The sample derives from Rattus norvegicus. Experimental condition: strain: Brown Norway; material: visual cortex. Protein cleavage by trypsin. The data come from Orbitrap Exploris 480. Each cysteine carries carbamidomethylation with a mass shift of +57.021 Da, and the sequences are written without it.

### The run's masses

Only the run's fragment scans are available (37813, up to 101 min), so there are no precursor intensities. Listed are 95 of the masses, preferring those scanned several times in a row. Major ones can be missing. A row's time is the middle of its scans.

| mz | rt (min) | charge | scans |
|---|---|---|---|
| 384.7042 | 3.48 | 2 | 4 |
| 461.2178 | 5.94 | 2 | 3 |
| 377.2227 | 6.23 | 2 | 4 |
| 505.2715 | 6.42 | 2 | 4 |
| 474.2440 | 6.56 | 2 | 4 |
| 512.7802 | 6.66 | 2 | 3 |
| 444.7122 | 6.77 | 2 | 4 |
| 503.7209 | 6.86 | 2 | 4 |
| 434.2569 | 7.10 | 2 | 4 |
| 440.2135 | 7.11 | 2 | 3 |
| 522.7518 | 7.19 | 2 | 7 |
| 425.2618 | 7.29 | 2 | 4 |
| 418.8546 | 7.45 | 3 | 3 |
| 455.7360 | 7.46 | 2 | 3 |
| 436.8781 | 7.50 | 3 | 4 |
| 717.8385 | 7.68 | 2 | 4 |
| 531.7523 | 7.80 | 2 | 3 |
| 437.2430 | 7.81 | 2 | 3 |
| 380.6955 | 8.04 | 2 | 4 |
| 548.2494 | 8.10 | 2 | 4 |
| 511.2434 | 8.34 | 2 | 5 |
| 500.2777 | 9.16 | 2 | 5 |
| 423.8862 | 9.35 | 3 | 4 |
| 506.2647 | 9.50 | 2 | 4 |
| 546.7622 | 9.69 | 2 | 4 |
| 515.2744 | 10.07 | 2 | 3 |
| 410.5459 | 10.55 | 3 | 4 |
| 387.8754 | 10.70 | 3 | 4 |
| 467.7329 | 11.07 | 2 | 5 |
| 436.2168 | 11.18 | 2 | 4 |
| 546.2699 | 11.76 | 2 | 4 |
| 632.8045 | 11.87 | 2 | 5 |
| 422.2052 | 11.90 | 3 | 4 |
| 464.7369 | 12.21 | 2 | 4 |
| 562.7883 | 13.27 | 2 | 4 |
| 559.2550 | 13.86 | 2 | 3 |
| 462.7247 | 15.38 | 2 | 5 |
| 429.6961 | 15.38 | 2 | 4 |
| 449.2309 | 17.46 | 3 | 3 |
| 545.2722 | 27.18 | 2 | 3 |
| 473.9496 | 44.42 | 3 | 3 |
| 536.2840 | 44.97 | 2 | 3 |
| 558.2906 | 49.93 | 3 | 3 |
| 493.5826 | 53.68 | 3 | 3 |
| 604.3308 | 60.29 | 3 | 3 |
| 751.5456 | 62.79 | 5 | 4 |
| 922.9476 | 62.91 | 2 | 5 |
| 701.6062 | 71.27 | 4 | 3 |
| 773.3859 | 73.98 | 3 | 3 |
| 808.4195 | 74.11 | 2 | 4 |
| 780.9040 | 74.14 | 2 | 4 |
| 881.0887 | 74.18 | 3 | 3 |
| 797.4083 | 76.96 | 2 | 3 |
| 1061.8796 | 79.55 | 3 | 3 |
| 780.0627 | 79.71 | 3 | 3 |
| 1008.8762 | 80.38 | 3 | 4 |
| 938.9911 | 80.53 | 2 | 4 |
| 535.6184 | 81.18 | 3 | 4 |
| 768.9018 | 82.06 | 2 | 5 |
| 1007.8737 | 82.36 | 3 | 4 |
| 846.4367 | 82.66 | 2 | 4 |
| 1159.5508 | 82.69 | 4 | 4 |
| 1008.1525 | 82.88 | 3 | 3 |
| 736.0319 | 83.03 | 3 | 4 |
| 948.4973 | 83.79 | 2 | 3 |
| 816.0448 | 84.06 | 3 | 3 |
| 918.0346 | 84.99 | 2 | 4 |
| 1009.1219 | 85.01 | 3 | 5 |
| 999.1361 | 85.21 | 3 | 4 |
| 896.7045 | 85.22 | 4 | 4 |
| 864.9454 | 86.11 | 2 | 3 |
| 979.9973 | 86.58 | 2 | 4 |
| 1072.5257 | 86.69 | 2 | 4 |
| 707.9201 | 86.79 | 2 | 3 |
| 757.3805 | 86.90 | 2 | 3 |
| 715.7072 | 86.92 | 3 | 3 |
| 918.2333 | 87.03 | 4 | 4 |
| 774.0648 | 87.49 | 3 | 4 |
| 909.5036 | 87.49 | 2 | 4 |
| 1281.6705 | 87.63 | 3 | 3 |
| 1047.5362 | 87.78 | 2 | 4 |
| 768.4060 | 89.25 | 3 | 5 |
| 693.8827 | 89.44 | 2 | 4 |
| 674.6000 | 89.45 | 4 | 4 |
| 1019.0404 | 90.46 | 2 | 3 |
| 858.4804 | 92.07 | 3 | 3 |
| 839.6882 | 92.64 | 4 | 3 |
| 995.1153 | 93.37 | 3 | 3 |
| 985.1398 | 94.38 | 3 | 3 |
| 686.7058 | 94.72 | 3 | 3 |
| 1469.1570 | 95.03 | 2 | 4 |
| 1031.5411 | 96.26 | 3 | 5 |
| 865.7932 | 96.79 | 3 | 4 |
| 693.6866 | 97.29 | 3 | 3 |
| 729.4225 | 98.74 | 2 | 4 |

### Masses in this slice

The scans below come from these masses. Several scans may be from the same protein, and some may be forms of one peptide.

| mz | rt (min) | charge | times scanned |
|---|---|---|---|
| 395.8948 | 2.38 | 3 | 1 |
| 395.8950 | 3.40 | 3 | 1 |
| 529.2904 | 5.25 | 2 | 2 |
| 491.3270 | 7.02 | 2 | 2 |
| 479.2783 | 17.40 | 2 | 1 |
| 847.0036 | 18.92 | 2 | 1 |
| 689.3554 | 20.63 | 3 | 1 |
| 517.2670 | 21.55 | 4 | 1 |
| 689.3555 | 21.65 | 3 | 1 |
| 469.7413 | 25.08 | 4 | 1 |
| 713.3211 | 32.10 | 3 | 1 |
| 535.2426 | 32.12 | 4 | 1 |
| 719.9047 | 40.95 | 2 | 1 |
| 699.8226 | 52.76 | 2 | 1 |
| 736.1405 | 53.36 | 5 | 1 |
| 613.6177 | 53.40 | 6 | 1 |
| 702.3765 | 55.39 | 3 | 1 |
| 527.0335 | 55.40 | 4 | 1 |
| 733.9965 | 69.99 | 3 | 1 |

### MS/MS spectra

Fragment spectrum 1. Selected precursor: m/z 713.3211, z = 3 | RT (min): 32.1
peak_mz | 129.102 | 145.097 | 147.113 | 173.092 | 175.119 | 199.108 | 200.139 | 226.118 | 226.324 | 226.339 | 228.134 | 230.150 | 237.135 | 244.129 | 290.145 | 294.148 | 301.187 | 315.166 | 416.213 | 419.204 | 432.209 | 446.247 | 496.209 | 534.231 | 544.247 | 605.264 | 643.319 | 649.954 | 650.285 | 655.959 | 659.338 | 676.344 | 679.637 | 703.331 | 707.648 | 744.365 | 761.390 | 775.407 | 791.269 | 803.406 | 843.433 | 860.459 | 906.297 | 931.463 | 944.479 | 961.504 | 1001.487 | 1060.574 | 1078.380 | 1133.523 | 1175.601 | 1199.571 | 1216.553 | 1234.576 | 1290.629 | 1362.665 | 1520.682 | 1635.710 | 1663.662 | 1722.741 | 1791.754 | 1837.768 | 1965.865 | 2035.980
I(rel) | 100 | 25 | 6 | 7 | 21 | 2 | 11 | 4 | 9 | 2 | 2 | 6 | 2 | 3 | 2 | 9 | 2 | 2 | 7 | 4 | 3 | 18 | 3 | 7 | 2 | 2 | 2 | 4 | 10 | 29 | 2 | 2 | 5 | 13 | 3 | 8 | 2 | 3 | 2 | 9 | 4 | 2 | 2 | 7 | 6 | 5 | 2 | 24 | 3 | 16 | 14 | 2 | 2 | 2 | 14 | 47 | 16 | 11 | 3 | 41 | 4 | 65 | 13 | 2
Peak labels:
175.119,y1
290.145,y2
446.247,y3
761.390,y6
860.459,y7
961.504,y8
1060.574,y9
1175.601,y10
1290.629,y11
703.331,y12 2+
1520.682,y13
1635.710,y14
1722.741,y15
1837.768,y16
1965.865,y17
655.959,y17 3+
679.637,y18 3+
173.092,b2
301.187,b3
416.213,b4
1078.380,b10
544.247,y4-NH3
643.319,y5-NH3
744.365,y6-NH3
843.433,y7-NH3
944.479,y8-NH3
145.097,a2
707.648,parent-NH3 3+
200.139,int(AK)
244.129,int(KD)
315.166,int(AKD)
Ranked matches:
1. TAKDSDDDDDVTVTVDRDR, 0.99
From: Syntaxin-1A (Stx1a, P32851)
Probable co-eluting peptide: RFDDAVVQSDM[+15.9949]K, charge 2, m/z 713.84; its peaks: y1 147.113, y2 294.148, b3 419.204, y4 496.209, b4 534.231, b5 605.264, b7 803.406, b8 931.463, b10 1133.523

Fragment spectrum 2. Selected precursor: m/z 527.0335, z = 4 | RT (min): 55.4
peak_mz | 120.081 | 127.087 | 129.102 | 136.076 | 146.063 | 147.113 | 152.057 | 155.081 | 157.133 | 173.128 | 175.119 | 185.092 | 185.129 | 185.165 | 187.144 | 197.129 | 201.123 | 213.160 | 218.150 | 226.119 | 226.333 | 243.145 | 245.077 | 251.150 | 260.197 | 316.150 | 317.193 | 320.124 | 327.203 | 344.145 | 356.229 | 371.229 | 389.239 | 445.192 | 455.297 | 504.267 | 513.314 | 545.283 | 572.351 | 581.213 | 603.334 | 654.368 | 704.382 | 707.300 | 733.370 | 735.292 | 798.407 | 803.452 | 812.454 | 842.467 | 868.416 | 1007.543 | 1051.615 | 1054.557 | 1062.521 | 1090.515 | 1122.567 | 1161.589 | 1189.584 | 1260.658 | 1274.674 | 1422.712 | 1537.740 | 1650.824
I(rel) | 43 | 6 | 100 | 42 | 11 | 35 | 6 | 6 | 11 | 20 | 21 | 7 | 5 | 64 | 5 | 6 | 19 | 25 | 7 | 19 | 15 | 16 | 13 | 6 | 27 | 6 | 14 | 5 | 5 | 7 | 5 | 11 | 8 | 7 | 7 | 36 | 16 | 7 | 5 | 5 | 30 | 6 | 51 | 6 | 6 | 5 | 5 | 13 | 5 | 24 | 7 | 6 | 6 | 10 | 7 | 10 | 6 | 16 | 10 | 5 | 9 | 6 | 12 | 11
Peak labels:
147.113,y1
260.197,y2
389.239,y3
504.267,y4
603.334,y5
704.382,y6
803.452,y7
1007.543,y9
1122.567,y10
1422.712,y13
1537.740,y14
1650.824,y15
213.160,b2
327.203,b3
455.297,b4
129.102,y1-H2O
371.229,y3-H2O
185.165,a2
173.128,int(VT-CO)
201.123,int(VT)
243.145,int(NK)
245.077,int(DE)
316.150,int(TVD)
320.124,int(DGF)
344.145,int(VDE)
356.229,int(NKI)
445.192,int(TVDE)
120.081,imm(F)
Ranked matches:
1. IVNKIDGDKDGFVTVDELK, 0.99
From: Calumenin (Calu, G3V6S3)

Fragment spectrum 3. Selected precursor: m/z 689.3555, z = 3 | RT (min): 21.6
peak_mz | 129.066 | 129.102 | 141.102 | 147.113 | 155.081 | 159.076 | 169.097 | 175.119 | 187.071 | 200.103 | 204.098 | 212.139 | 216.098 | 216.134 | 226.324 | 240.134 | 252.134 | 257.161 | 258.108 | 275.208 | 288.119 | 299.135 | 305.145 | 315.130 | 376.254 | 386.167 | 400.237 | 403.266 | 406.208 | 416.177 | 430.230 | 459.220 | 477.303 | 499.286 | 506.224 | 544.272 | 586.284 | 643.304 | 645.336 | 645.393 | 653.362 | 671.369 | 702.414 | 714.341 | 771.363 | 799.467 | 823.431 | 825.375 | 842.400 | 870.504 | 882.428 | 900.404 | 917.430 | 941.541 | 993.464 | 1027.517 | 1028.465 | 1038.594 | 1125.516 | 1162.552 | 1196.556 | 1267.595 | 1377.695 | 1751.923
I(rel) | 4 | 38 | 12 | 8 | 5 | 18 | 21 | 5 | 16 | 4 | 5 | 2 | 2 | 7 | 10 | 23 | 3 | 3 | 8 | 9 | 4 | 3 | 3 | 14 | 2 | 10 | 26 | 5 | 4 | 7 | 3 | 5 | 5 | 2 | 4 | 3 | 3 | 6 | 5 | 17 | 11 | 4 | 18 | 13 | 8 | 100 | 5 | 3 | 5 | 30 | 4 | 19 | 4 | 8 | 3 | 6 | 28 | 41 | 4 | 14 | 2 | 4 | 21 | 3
Peak labels:
147.113,y1
275.208,y2
376.254,y3
477.303,y4
645.393,y6
702.414,y7
799.467,y8
400.237,y8 2+
870.504,y9
941.541,y10
1038.594,y11
1751.923,y17
187.071,b2
315.130,b3
386.167,b4
643.304,b6
771.363,b7
900.404,b8
1028.465,b9
1125.516,b10
1196.556,b11
1267.595,b12
129.102,y1-H2O
506.224,b9-NH3 2+
159.076,a2
141.102,int(PA-CO)
155.081,int(PG)
169.097,int(PA)
200.103,int(AQ)
240.134,int(PAA)
252.134,int(PGP)
257.161,int(KQ)
258.108,int(QE)
499.286,int(PATTK)
Ranked matches:
1. DAQAEKQEQPAAPGPATTKK, 0.99
From: Cell cycle exit and neuronal differentiation protein 1 (Cend1, Q5FVI4)

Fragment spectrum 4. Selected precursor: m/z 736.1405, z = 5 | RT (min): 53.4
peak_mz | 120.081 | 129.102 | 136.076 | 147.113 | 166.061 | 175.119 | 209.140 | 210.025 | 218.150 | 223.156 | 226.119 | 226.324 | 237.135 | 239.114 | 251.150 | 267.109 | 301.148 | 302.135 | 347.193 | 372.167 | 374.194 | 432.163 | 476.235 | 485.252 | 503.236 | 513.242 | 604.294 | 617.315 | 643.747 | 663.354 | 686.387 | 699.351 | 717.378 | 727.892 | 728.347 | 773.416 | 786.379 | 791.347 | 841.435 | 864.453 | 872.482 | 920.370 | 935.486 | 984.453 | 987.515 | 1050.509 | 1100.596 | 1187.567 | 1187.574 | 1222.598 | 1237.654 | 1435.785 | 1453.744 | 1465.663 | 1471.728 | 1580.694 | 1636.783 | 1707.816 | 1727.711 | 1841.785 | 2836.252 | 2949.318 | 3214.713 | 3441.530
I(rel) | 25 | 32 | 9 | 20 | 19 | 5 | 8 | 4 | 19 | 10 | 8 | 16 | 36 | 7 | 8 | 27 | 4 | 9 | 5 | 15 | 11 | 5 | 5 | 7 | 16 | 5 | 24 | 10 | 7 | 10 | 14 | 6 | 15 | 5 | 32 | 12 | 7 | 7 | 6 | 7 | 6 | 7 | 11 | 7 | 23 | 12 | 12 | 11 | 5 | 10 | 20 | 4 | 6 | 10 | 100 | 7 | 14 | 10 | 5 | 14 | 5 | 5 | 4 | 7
Peak labels:
147.113,y1
218.150,y2
347.193,y3
476.235,y4
604.294,y6
717.378,y7
864.453,y8
935.486,y9
1050.509,y10
1187.567,y11
1465.663,y13
1580.694,y14
1841.785,y16
2836.252,y25
2949.318,y26
237.135,b2
374.194,b3
503.236,b4
728.347,b6
841.435,b7
1636.783,b14
1707.816,b15
129.102,y1-H2O
513.242,b9-H2O 2+
3441.530,b30-H2O
209.140,a2
226.119,int(PQ)
239.114,int(HE-CO)
267.109,int(HE)
120.081,imm(F)
136.076,imm(Y)
Ranked matches:
1. VHHEPQLSDKVHNDAQNFDYDHDAFLGAEEAK, 0.99
From: Calumenin (Calu, G3V6S3)

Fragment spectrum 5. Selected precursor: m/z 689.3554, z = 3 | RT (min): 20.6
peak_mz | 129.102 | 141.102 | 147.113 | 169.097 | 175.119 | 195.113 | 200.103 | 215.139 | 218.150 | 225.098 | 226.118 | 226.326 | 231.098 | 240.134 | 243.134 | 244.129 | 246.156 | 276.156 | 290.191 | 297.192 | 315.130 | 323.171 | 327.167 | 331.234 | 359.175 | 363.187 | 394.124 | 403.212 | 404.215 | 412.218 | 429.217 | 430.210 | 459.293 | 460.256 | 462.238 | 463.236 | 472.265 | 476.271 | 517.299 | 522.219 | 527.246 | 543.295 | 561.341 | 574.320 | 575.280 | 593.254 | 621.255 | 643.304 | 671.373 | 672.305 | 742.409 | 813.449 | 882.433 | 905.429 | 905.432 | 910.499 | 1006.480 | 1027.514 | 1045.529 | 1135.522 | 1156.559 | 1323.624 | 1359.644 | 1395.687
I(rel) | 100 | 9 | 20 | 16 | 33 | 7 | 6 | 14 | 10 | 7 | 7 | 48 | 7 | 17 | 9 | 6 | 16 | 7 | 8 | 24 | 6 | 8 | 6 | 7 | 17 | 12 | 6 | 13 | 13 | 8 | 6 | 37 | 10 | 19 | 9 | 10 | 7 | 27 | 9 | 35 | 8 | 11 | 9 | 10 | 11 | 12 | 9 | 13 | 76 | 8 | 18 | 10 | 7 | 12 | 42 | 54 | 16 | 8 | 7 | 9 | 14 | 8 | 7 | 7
Peak labels:
147.113,y1
517.299,y5
574.320,y6
671.373,y7
742.409,y8
813.449,y9
910.499,y10
244.129,b2
643.304,b6
1156.559,b10
1395.687,b13
129.102,y1-H2O
226.118,b2-H2O
882.433,b8-NH3
240.134,int(PAA)
315.130,int(DAQ)
323.171,int(APGP)
327.167,int(GPAT)
Ranked matches:
1. KDAQAEKQEQPAAPGPATTK, 0.90
From: Cell cycle exit and neuronal differentiation protein 1 (Cend1, Q5FVI4)

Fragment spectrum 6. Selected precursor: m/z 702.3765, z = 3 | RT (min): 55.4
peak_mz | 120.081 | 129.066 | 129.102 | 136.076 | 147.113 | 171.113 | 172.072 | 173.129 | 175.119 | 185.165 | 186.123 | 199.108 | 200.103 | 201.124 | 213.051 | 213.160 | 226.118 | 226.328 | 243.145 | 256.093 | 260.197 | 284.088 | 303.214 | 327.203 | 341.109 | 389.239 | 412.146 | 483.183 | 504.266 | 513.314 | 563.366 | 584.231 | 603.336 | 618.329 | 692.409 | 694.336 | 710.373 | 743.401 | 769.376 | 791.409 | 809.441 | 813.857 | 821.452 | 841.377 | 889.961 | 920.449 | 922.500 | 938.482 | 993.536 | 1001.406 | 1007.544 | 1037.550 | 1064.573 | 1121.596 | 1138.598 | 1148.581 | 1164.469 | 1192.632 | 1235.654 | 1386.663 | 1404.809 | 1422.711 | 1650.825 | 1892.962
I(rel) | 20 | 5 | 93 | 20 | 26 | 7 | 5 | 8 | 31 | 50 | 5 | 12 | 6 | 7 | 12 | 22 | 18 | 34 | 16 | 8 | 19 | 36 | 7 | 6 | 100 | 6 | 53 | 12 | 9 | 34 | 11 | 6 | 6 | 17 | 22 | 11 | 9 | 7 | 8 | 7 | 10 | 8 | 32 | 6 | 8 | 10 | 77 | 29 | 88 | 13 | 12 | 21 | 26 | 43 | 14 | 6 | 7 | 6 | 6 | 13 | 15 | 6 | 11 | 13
The same neutral mass as scan 2, in a different charge state and at about the same time. Shared peaks include that scan's y1, y2, y3, y4, y5, y9, y13 and y15.
Peak labels:
147.113,y1
260.197,y2
389.239,y3
504.266,y4
603.336,y5
1007.544,y9
1422.711,y13
769.376,y14 2+
1650.825,y15
889.961,y16 2+
1892.962,y17
213.160,b2
327.203,b3
129.102,y1-H2O
185.165,a2
120.081,imm(F)
Ranked matches:
1. IVNKIDGDKDGFVTVDELK, 0.99
From: Calumenin (Calu, G3V6S3)

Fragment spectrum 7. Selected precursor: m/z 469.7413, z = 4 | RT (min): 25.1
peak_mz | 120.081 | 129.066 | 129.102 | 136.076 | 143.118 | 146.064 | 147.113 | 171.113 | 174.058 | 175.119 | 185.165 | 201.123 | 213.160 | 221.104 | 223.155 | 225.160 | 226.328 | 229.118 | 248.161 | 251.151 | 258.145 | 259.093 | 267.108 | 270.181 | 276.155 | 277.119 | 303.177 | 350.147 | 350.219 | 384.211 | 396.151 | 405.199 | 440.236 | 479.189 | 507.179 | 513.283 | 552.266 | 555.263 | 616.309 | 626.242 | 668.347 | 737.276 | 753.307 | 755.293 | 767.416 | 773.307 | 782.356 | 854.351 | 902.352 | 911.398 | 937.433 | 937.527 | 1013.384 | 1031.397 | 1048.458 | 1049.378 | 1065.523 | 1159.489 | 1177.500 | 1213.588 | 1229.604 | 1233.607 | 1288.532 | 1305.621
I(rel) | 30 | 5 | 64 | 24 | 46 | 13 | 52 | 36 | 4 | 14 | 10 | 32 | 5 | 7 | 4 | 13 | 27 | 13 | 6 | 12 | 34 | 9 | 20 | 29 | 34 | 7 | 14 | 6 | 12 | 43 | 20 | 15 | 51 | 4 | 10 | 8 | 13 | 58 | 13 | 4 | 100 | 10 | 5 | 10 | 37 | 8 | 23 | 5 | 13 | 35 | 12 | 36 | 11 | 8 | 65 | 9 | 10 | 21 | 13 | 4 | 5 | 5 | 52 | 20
Peak labels:
147.113,y1
248.161,y2
251.151,b2
350.219,b3
513.283,b4
129.102,y1-H2O
223.155,a2
136.076,imm(Y)
Ranked matches:
1. HLVYESDQDKDGKLTK, 0.90
From: Calumenin (Calu, G3V6S3)
Probable co-eluting peptide: GLVLDHGAR, charge 2, m/z 469.26; its peaks: b2 171.113, y1 175.119, b3 270.181, y3 303.177, y4 440.236, y5 555.263, y6 668.347, y7 767.416

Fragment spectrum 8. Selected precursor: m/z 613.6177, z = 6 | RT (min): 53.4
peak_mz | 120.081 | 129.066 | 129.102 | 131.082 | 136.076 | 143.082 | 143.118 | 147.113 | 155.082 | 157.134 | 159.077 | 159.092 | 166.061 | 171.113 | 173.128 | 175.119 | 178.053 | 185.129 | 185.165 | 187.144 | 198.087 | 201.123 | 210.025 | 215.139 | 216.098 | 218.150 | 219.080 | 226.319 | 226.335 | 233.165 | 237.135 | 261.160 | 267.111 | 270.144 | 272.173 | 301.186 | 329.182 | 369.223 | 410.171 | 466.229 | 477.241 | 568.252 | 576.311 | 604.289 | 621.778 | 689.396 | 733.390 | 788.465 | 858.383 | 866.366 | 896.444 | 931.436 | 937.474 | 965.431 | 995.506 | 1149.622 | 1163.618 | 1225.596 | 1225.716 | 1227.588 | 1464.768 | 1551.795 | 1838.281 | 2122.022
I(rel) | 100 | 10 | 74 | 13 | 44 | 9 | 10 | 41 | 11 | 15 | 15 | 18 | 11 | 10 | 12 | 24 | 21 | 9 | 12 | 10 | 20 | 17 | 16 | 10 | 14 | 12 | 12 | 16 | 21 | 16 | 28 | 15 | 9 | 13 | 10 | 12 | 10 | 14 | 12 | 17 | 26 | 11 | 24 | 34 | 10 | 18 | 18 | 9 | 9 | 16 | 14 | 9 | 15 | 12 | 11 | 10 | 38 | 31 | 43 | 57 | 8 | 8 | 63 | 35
Same neutral mass as scan 4, at another charge and at about the same time. Recurring here: scan 4's b2, y1, y2 and y6.
Peak labels:
147.113,y1
218.150,y2
604.289,y6
237.135,b2
129.102,y1-H2O
201.123,y2-NH3
329.182,y3-H2O
120.081,imm(F)
136.076,imm(Y)
Ranked matches:
1. VHHEPQLSDKVHNDAQNFDYDHDAFLGAEEAK, 0.60
From: Calumenin (Calu, G3V6S3), if the peptide is right

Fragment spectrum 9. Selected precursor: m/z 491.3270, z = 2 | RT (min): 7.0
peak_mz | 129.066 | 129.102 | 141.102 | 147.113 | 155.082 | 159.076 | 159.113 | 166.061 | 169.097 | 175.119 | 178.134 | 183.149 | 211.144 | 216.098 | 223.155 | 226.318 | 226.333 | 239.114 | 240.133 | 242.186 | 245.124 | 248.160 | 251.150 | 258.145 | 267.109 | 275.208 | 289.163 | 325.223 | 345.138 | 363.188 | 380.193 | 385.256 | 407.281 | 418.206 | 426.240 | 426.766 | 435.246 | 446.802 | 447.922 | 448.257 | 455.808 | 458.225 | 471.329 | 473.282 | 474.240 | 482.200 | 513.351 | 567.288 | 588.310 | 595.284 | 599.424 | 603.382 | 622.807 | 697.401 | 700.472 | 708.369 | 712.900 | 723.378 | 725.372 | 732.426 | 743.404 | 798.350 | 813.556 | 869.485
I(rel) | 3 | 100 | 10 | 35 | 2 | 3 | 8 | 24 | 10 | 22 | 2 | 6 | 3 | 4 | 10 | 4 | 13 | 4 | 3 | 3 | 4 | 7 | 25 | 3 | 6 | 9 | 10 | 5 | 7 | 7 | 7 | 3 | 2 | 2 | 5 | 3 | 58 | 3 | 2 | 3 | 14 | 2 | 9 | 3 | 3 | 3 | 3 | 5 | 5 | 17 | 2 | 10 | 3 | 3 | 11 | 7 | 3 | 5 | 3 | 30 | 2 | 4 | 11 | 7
Peak labels:
147.113,y1
275.208,y2
471.329,y4
599.424,y5
700.472,y6
813.556,y7
407.281,y7 2+
455.808,y8 2+
169.097,b2
129.102,y1-H2O
446.802,y8-H2O 2+
141.102,a2
Ranked matches:
1. APLTKPVKK, 0.99
From: Cell cycle exit and neuronal differentiation protein 1 (Cend1, Q5FVI4)
Probable co-eluting peptide: IHETNLKK, charge 2, m/z 491.79; its peaks: b2 251.150, b3 380.193, b5 595.284, y5 603.382, b6 708.369, y6 732.426, y7 869.485

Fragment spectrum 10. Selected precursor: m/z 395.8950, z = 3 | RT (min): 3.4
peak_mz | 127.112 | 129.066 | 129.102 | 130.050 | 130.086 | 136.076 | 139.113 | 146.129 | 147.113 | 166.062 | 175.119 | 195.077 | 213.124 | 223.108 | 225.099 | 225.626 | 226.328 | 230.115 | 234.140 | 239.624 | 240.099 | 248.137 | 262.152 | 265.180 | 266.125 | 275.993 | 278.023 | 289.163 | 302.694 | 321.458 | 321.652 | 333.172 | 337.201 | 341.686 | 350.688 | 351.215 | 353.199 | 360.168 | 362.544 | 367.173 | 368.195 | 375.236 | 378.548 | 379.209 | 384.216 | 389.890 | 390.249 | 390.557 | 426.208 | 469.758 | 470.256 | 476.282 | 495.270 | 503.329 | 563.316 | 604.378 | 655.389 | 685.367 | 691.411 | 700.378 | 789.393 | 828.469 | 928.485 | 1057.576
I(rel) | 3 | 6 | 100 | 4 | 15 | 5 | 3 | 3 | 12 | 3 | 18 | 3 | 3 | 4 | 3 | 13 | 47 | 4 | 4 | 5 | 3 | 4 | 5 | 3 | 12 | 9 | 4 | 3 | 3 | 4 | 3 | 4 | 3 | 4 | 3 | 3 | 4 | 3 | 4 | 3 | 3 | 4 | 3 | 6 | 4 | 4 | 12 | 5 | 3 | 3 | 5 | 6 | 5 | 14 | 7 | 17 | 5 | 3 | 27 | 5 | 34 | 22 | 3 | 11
Peak labels:
147.113,y1
390.249,y3
503.329,y4
604.378,y5
302.694,y5 2+
691.411,y6
828.469,y7
1057.576,y9
353.199,y9 3+
495.270,b4
248.137,b4 2+
129.102,y1-H2O
130.086,y1-NH3
337.201,y6-H2O 2+
469.758,y8-H2O 2+
470.256,y8-NH3 2+
213.124,b2-NH3
239.624,b4-NH3 2+
333.172,b6-H2O 2+
389.890,parent-H2O 3+
367.173,int(TQH)
Ranked matches:
1. KTQHSTLSRK, 0.99
From: Syntaxin-1A (Stx1a, P32851) (or a close relative)

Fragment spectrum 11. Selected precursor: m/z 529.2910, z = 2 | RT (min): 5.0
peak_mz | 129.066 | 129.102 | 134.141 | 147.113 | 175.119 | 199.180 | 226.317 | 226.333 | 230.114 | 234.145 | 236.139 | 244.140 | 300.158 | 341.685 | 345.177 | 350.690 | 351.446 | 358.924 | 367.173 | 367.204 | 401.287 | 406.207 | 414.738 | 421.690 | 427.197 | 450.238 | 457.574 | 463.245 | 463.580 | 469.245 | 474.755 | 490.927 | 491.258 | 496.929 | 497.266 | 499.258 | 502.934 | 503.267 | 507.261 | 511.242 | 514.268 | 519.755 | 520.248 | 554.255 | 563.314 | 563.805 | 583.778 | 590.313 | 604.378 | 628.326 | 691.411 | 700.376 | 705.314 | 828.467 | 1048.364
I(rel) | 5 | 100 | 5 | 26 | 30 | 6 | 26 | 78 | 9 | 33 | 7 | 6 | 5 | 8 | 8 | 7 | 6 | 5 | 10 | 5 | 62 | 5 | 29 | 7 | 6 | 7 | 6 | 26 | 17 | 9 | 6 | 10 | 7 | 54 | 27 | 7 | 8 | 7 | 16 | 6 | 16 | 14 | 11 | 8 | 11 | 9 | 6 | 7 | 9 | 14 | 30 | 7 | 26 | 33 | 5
Relative to scan 10, the neutral mass is about 128.10 Da lighter. Shared peaks include that scan's y1, y5, y6 and y7. Shifted by that mass: that scan's b4 to 367.173 (b3 here).
Peak labels:
147.113,y1
604.378,y5
691.411,y6
828.467,y7
414.738,y7 2+
230.114,b2
367.173,b3
129.102,y1-H2O
Ranked matches:
1. TQHSTLSRK, 0.95
From: Syntaxin-1A (Stx1a, P32851) (or a close relative)

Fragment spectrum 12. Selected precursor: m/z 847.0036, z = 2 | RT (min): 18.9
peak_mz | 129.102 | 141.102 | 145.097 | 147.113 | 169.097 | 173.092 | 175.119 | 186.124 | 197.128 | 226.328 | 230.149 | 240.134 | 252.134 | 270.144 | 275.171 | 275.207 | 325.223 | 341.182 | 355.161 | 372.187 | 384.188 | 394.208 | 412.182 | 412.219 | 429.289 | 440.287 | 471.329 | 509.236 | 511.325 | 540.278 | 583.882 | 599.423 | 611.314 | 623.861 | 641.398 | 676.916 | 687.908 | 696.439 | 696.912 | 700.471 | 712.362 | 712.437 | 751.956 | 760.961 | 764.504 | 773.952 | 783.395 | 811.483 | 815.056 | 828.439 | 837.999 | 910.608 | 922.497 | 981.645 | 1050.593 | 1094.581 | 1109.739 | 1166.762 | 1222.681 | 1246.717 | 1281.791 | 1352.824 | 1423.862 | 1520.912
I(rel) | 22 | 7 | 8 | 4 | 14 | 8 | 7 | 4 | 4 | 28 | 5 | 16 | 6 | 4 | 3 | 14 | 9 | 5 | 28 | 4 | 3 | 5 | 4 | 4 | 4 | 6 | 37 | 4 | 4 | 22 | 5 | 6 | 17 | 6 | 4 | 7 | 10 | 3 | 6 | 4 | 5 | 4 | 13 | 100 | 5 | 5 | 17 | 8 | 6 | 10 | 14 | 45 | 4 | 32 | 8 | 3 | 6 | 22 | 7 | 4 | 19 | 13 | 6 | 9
Relative to scan 9, the neutral mass is about 711.35 Da heavier. Shared peaks include that scan's y1, y2, y4, y5 and y6. Shifted by that mass, divided by the ion's charge: that scan's y8 2+ to 811.483 (y16 2+ here).
Peak labels:
147.113,y1
275.207,y2
471.329,y4
599.423,y5
700.471,y6
910.608,y8
981.645,y9
1109.739,y10
1166.762,y11
583.882,y11 2+
1281.791,y12
641.398,y12 2+
1352.824,y13
676.916,y13 2+
1423.862,y14
712.437,y14 2+
1520.912,y15
760.961,y15 2+
811.483,y16 2+
173.092,b2
270.144,b3
341.182,b4
412.219,b5
712.362,b8
783.395,b9
1094.581,b12
1222.681,b13
773.952,b16 2+
129.102,y1-H2O
751.956,y15-H2O 2+
252.134,b3-H2O
394.208,b5-H2O
509.236,b6-H2O
145.097,a2
837.999,parent-H2O 2+
141.102,int(PA-CO)
169.097,int(PA)
186.124,int(GK)
197.128,int(PV)
230.149,int(TK)
240.134,int(PAA)
325.223,int(KPV)
355.161,int(PAAD)
372.187,int(ADGK)
412.182,int(PAADG)
440.287,int(PLTK)
540.278,int(PAADGK)
Ranked matches:
1. ATPAADGKAPLTKPVKK, 0.99
From: Cell cycle exit and neuronal differentiation protein 1 (Cend1, Q5FVI4)

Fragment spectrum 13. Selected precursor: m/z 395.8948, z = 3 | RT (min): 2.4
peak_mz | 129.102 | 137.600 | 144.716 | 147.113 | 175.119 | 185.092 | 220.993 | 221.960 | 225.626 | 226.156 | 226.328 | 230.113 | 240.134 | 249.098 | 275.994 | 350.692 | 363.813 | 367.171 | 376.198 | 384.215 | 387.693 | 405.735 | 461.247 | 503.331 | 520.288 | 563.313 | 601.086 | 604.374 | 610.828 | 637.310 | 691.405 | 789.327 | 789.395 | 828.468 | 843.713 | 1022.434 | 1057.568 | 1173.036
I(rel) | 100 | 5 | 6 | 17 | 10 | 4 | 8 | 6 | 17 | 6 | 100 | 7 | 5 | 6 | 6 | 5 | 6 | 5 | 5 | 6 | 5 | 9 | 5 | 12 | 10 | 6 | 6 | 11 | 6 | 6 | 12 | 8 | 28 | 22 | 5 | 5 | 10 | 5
The same precursor as scan 10. The peaks in common include that scan's y1, y4, y5, y6, y7 and y9.
Peak labels:
147.113,y1
503.331,y4
604.374,y5
691.405,y6
828.468,y7
1057.568,y9
520.288,b9 2+
129.102,y1-H2O
405.735,y7-H2O 2+
367.171,int(TQH)
Ranked matches:
1. KTQHSTLSRK, 0.99
From: Syntaxin-1A (Stx1a, P32851) (or a close relative)

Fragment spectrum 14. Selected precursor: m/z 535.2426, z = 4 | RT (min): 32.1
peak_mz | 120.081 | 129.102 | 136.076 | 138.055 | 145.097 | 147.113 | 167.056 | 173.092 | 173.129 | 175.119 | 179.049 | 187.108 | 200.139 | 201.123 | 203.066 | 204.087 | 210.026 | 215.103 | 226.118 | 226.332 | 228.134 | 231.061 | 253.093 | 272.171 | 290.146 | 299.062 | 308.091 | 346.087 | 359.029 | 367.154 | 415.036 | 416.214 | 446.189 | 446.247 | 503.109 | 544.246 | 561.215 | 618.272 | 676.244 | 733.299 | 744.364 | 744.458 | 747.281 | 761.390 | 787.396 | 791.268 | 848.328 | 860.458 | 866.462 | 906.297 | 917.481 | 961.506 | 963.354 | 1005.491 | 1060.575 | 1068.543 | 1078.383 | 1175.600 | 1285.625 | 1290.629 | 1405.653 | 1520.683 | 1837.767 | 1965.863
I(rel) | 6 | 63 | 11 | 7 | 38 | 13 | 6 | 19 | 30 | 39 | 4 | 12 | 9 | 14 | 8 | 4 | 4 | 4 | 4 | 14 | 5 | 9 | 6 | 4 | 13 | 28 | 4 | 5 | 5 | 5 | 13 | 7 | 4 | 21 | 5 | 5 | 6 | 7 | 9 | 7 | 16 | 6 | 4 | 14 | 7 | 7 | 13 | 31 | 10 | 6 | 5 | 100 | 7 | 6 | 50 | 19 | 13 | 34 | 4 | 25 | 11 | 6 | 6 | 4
Same neutral mass as scan 1, in a different charge state and at about the same time. Recurring here: that scan's y7, y8, y9, y10, y11, y13, y16 and y17.
Peak labels:
175.119,y1
290.146,y2
446.247,y3
761.390,y6
860.458,y7
961.506,y8
1060.575,y9
1175.600,y10
1290.629,y11
1405.653,y12
1520.683,y13
1837.767,y16
1965.863,y17
173.092,b2
416.214,b4
618.272,b6
733.299,b7
367.154,b7 2+
848.328,b8
963.354,b9
1078.383,b10
544.246,y4-NH3
744.364,y6-NH3
145.097,a2
173.129,int(VT-CO)
187.108,int(DV-CO)
200.139,int(AK)
201.123,int(VT)
203.066,int(DS)
215.103,int(DV)
231.061,int(DD)
346.087,int(DDD)
446.189,int(KDSD)
Ranked matches:
1. TAKDSDDDDDVTVTVDRDR, 0.99
From: Syntaxin-1A (Stx1a, P32851)

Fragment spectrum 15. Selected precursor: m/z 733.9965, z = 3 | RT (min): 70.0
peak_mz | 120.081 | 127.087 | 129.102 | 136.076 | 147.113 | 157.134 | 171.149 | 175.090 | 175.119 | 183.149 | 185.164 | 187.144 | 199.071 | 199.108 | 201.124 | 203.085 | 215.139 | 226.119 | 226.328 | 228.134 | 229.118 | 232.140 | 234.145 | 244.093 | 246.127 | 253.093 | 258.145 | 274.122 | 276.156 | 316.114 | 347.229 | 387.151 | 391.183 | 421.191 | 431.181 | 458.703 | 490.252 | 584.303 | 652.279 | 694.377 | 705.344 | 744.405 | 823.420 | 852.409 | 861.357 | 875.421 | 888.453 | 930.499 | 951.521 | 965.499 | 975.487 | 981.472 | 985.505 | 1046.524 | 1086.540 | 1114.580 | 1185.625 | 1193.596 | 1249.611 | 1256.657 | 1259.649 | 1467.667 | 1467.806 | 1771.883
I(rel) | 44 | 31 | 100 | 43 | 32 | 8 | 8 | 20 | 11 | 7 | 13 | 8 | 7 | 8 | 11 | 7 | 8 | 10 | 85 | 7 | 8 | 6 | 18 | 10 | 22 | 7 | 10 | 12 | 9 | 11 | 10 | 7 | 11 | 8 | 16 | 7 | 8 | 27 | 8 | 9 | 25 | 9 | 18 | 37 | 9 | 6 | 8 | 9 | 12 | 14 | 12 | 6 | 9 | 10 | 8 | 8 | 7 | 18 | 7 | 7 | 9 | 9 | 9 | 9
Peak labels:
147.113,y1
276.156,y2
391.183,y3
490.252,y4
705.344,y6
852.409,y7
965.499,y8
253.093,b2
861.357,b7
431.181,b7 2+
129.102,y1-H2O
258.145,y2-H2O
120.081,imm(F)
136.076,imm(Y)
Ranked matches:
1. HDKYMADMNELFSQVDEK, 0.99
From: E3 ubiquitin-protein ligase CHIP (Stub1, A6HD62)

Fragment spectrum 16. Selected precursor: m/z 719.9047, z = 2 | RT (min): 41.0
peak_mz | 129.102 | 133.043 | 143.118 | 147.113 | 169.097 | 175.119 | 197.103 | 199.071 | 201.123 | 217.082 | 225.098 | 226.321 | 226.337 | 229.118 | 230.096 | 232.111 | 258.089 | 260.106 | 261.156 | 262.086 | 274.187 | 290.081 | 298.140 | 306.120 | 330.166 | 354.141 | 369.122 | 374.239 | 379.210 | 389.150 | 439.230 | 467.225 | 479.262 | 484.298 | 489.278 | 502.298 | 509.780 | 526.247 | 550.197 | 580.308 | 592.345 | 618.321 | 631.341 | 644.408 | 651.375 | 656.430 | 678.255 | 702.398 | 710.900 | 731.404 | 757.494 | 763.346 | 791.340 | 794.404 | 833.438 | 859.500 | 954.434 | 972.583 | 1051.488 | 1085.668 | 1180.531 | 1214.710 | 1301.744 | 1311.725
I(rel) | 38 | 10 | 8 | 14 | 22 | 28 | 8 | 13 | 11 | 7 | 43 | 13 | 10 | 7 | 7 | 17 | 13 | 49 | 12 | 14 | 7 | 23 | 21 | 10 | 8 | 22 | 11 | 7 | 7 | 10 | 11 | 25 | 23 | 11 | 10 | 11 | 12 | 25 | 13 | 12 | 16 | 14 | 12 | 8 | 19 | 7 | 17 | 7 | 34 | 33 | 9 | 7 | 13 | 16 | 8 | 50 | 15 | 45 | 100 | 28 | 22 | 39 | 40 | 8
Peak labels:
175.119,y1
489.278,y4
618.321,y5
731.404,y6
859.500,y7
972.583,y8
1085.668,y9
1214.710,y10
1301.744,y11
651.375,y11 2+
225.098,b2
354.141,b3
467.225,b4
580.308,b5
197.103,a2
439.230,a4
710.900,parent-H2O 2+
330.166,int(SEI)
Ranked matches:
1. HSEIIKLENSIR, 0.99
From: Syntaxin-1A (Stx1a, P32851)
Probable co-eluting peptide: VCEPCYEQLNK, charge 2, m/z 720.32; its peaks: y1 147.113, b2 260.106, y2 261.156, y3 374.239, b3 389.150, y4 502.298, y5 631.341, y6 794.404, y7 954.434, y8 1051.488, y9 1180.531

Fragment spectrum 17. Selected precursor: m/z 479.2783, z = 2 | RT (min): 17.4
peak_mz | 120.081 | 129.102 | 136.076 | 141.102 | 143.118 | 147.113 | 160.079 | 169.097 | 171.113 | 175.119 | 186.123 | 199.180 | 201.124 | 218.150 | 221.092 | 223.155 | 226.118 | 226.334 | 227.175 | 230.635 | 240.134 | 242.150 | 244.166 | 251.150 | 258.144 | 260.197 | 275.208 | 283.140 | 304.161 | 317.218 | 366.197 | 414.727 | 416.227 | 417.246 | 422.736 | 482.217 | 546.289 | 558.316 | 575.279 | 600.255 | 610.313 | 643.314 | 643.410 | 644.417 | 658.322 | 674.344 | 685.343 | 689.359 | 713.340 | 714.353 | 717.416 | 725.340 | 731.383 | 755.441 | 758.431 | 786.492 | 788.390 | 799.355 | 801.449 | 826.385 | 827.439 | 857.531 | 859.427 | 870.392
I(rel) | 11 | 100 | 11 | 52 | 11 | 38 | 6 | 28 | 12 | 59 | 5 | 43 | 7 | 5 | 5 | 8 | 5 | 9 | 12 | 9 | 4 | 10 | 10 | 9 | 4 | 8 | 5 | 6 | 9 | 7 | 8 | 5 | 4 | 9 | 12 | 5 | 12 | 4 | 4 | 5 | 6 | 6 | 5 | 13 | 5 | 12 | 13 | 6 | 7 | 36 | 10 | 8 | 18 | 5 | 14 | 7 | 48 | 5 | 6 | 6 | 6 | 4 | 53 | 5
Peak labels:
175.119,y1
304.161,y2
731.383,y6
366.197,y6 2+
422.736,y7 2+
227.175,b2
643.314,y5-NH3
714.353,y6-NH3
827.439,y7-NH3
199.180,a2
Ranked matches:
1. LIAAERER, 0.95
From: E3 ubiquitin-protein ligase CHIP (Stub1, A6HD62)

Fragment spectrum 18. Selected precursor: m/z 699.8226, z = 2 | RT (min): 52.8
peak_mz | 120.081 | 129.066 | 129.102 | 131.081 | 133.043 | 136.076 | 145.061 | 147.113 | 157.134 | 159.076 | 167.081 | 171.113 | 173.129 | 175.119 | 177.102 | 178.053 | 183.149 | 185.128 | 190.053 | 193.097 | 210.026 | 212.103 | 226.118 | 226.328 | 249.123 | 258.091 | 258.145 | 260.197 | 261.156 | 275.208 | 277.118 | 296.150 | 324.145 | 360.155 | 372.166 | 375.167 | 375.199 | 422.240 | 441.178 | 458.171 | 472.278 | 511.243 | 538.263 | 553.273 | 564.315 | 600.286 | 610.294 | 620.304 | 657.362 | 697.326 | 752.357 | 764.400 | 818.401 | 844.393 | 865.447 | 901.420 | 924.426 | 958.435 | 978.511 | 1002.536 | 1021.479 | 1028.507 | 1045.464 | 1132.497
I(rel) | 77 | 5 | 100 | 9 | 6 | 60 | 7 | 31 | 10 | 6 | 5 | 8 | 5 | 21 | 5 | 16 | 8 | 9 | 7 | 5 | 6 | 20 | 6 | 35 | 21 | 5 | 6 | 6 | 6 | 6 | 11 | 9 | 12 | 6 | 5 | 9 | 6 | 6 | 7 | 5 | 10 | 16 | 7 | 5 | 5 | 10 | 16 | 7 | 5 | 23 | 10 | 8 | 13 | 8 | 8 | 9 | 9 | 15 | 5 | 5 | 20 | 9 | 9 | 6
Peak labels: -
Ranked matches: unknown

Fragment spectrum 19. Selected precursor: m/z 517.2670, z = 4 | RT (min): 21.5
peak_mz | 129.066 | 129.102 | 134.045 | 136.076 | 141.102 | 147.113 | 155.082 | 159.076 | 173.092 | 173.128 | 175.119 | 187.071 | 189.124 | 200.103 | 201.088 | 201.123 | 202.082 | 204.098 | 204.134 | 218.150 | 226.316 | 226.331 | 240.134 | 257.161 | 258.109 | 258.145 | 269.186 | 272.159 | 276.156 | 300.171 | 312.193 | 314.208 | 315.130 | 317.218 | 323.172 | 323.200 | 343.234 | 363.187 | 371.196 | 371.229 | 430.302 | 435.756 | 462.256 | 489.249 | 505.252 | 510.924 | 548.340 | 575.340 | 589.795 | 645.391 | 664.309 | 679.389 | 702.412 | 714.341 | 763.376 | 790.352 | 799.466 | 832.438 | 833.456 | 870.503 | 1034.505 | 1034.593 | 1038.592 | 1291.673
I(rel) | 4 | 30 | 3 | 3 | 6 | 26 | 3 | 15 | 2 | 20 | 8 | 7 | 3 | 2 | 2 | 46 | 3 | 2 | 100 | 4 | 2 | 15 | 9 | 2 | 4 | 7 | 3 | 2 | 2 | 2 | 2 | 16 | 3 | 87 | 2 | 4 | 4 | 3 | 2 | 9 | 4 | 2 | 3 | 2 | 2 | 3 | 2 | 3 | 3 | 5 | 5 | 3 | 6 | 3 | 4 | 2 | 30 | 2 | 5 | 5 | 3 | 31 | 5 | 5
Same neutral mass as scan 3, in a different charge state and at about the same time. The peaks in common include scan 3's b2, b3, y1, y6, y7, y8, y9 and y11.
Peak labels:
147.113,y1
548.340,y5
645.391,y6
323.200,y6 2+
702.412,y7
799.466,y8
870.503,y9
435.756,y9 2+
1038.592,y11
187.071,b2
315.130,b3
129.102,y1-H2O
832.438,y16-NH3 2+
159.076,a2
Ranked matches:
1. DAQAEKQEQPAAPGPATTKK, 0.90
From: Cell cycle exit and neuronal differentiation protein 1 (Cend1, Q5FVI4)

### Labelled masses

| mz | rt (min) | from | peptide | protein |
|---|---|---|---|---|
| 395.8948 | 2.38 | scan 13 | KTQHSTLSRK | Stx1a (or a close relative) |
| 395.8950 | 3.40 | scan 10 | KTQHSTLSRK | Stx1a (or a close relative) |
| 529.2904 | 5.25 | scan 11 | TQHSTLSRK | Stx1a (or a close relative) |
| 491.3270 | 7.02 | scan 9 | APLTKPVKK | Cend1 |
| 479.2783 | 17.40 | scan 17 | LIAAERER | Stub1 |
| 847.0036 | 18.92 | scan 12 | ATPAADGKAPLTKPVKK | Cend1 |
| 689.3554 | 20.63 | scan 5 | KDAQAEKQEQPAAPGPATTK | Cend1 |
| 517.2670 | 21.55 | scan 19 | DAQAEKQEQPAAPGPATTKK | Cend1 |
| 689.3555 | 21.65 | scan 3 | DAQAEKQEQPAAPGPATTKK | Cend1 |
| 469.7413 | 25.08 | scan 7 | HLVYESDQDKDGKLTK | Calu |
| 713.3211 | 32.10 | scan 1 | TAKDSDDDDDVTVTVDRDR | Stx1a |
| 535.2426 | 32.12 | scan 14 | TAKDSDDDDDVTVTVDRDR | Stx1a |
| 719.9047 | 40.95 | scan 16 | HSEIIKLENSIR | Stx1a |
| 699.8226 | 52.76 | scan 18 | unknown | - |
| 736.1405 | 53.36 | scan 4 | VHHEPQLSDKVHNDAQNFDYDHDAFLGAEEAK | Calu |
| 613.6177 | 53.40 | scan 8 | VHHEPQLSDKVHNDAQNFDYDHDAFLGAEEAK (uncertain) | Calu, if the peptide is right |
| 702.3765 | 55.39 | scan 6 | IVNKIDGDKDGFVTVDELK | Calu |
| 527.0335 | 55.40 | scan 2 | IVNKIDGDKDGFVTVDELK | Calu |
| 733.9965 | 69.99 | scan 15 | HDKYMADMNELFSQVDEK | Stub1 |

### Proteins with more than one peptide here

- Scans 1, 10, 11, 13, 14 and 16: 4 peptides of Syntaxin-1A (Stx1a, P32851). These scans cover residues 10-28, 117-126 and 199-210 of its 288 residues. 2 of the peptides could also come from a close relative.
- Scans 2, 4, 6 and 7: 3 peptides of Calumenin (Calu, G3V6S3). These scans cover residues 28-59, 76-94 and 272-287 of its 315 residues. Scan 8 may belong here too.
- Scans 3, 5, 9, 12 and 19: 4 peptides of Cell cycle exit and neuronal differentiation protein 1 (Cend1, Q5FVI4). These scans cover residues 26-62 of its 149 residues.
- Scans 15 and 17: 2 peptides of E3 ubiquitin-protein ligase CHIP (Stub1, A6HD62). These scans cover residues 169-176 and 205-222 of its 304 residues.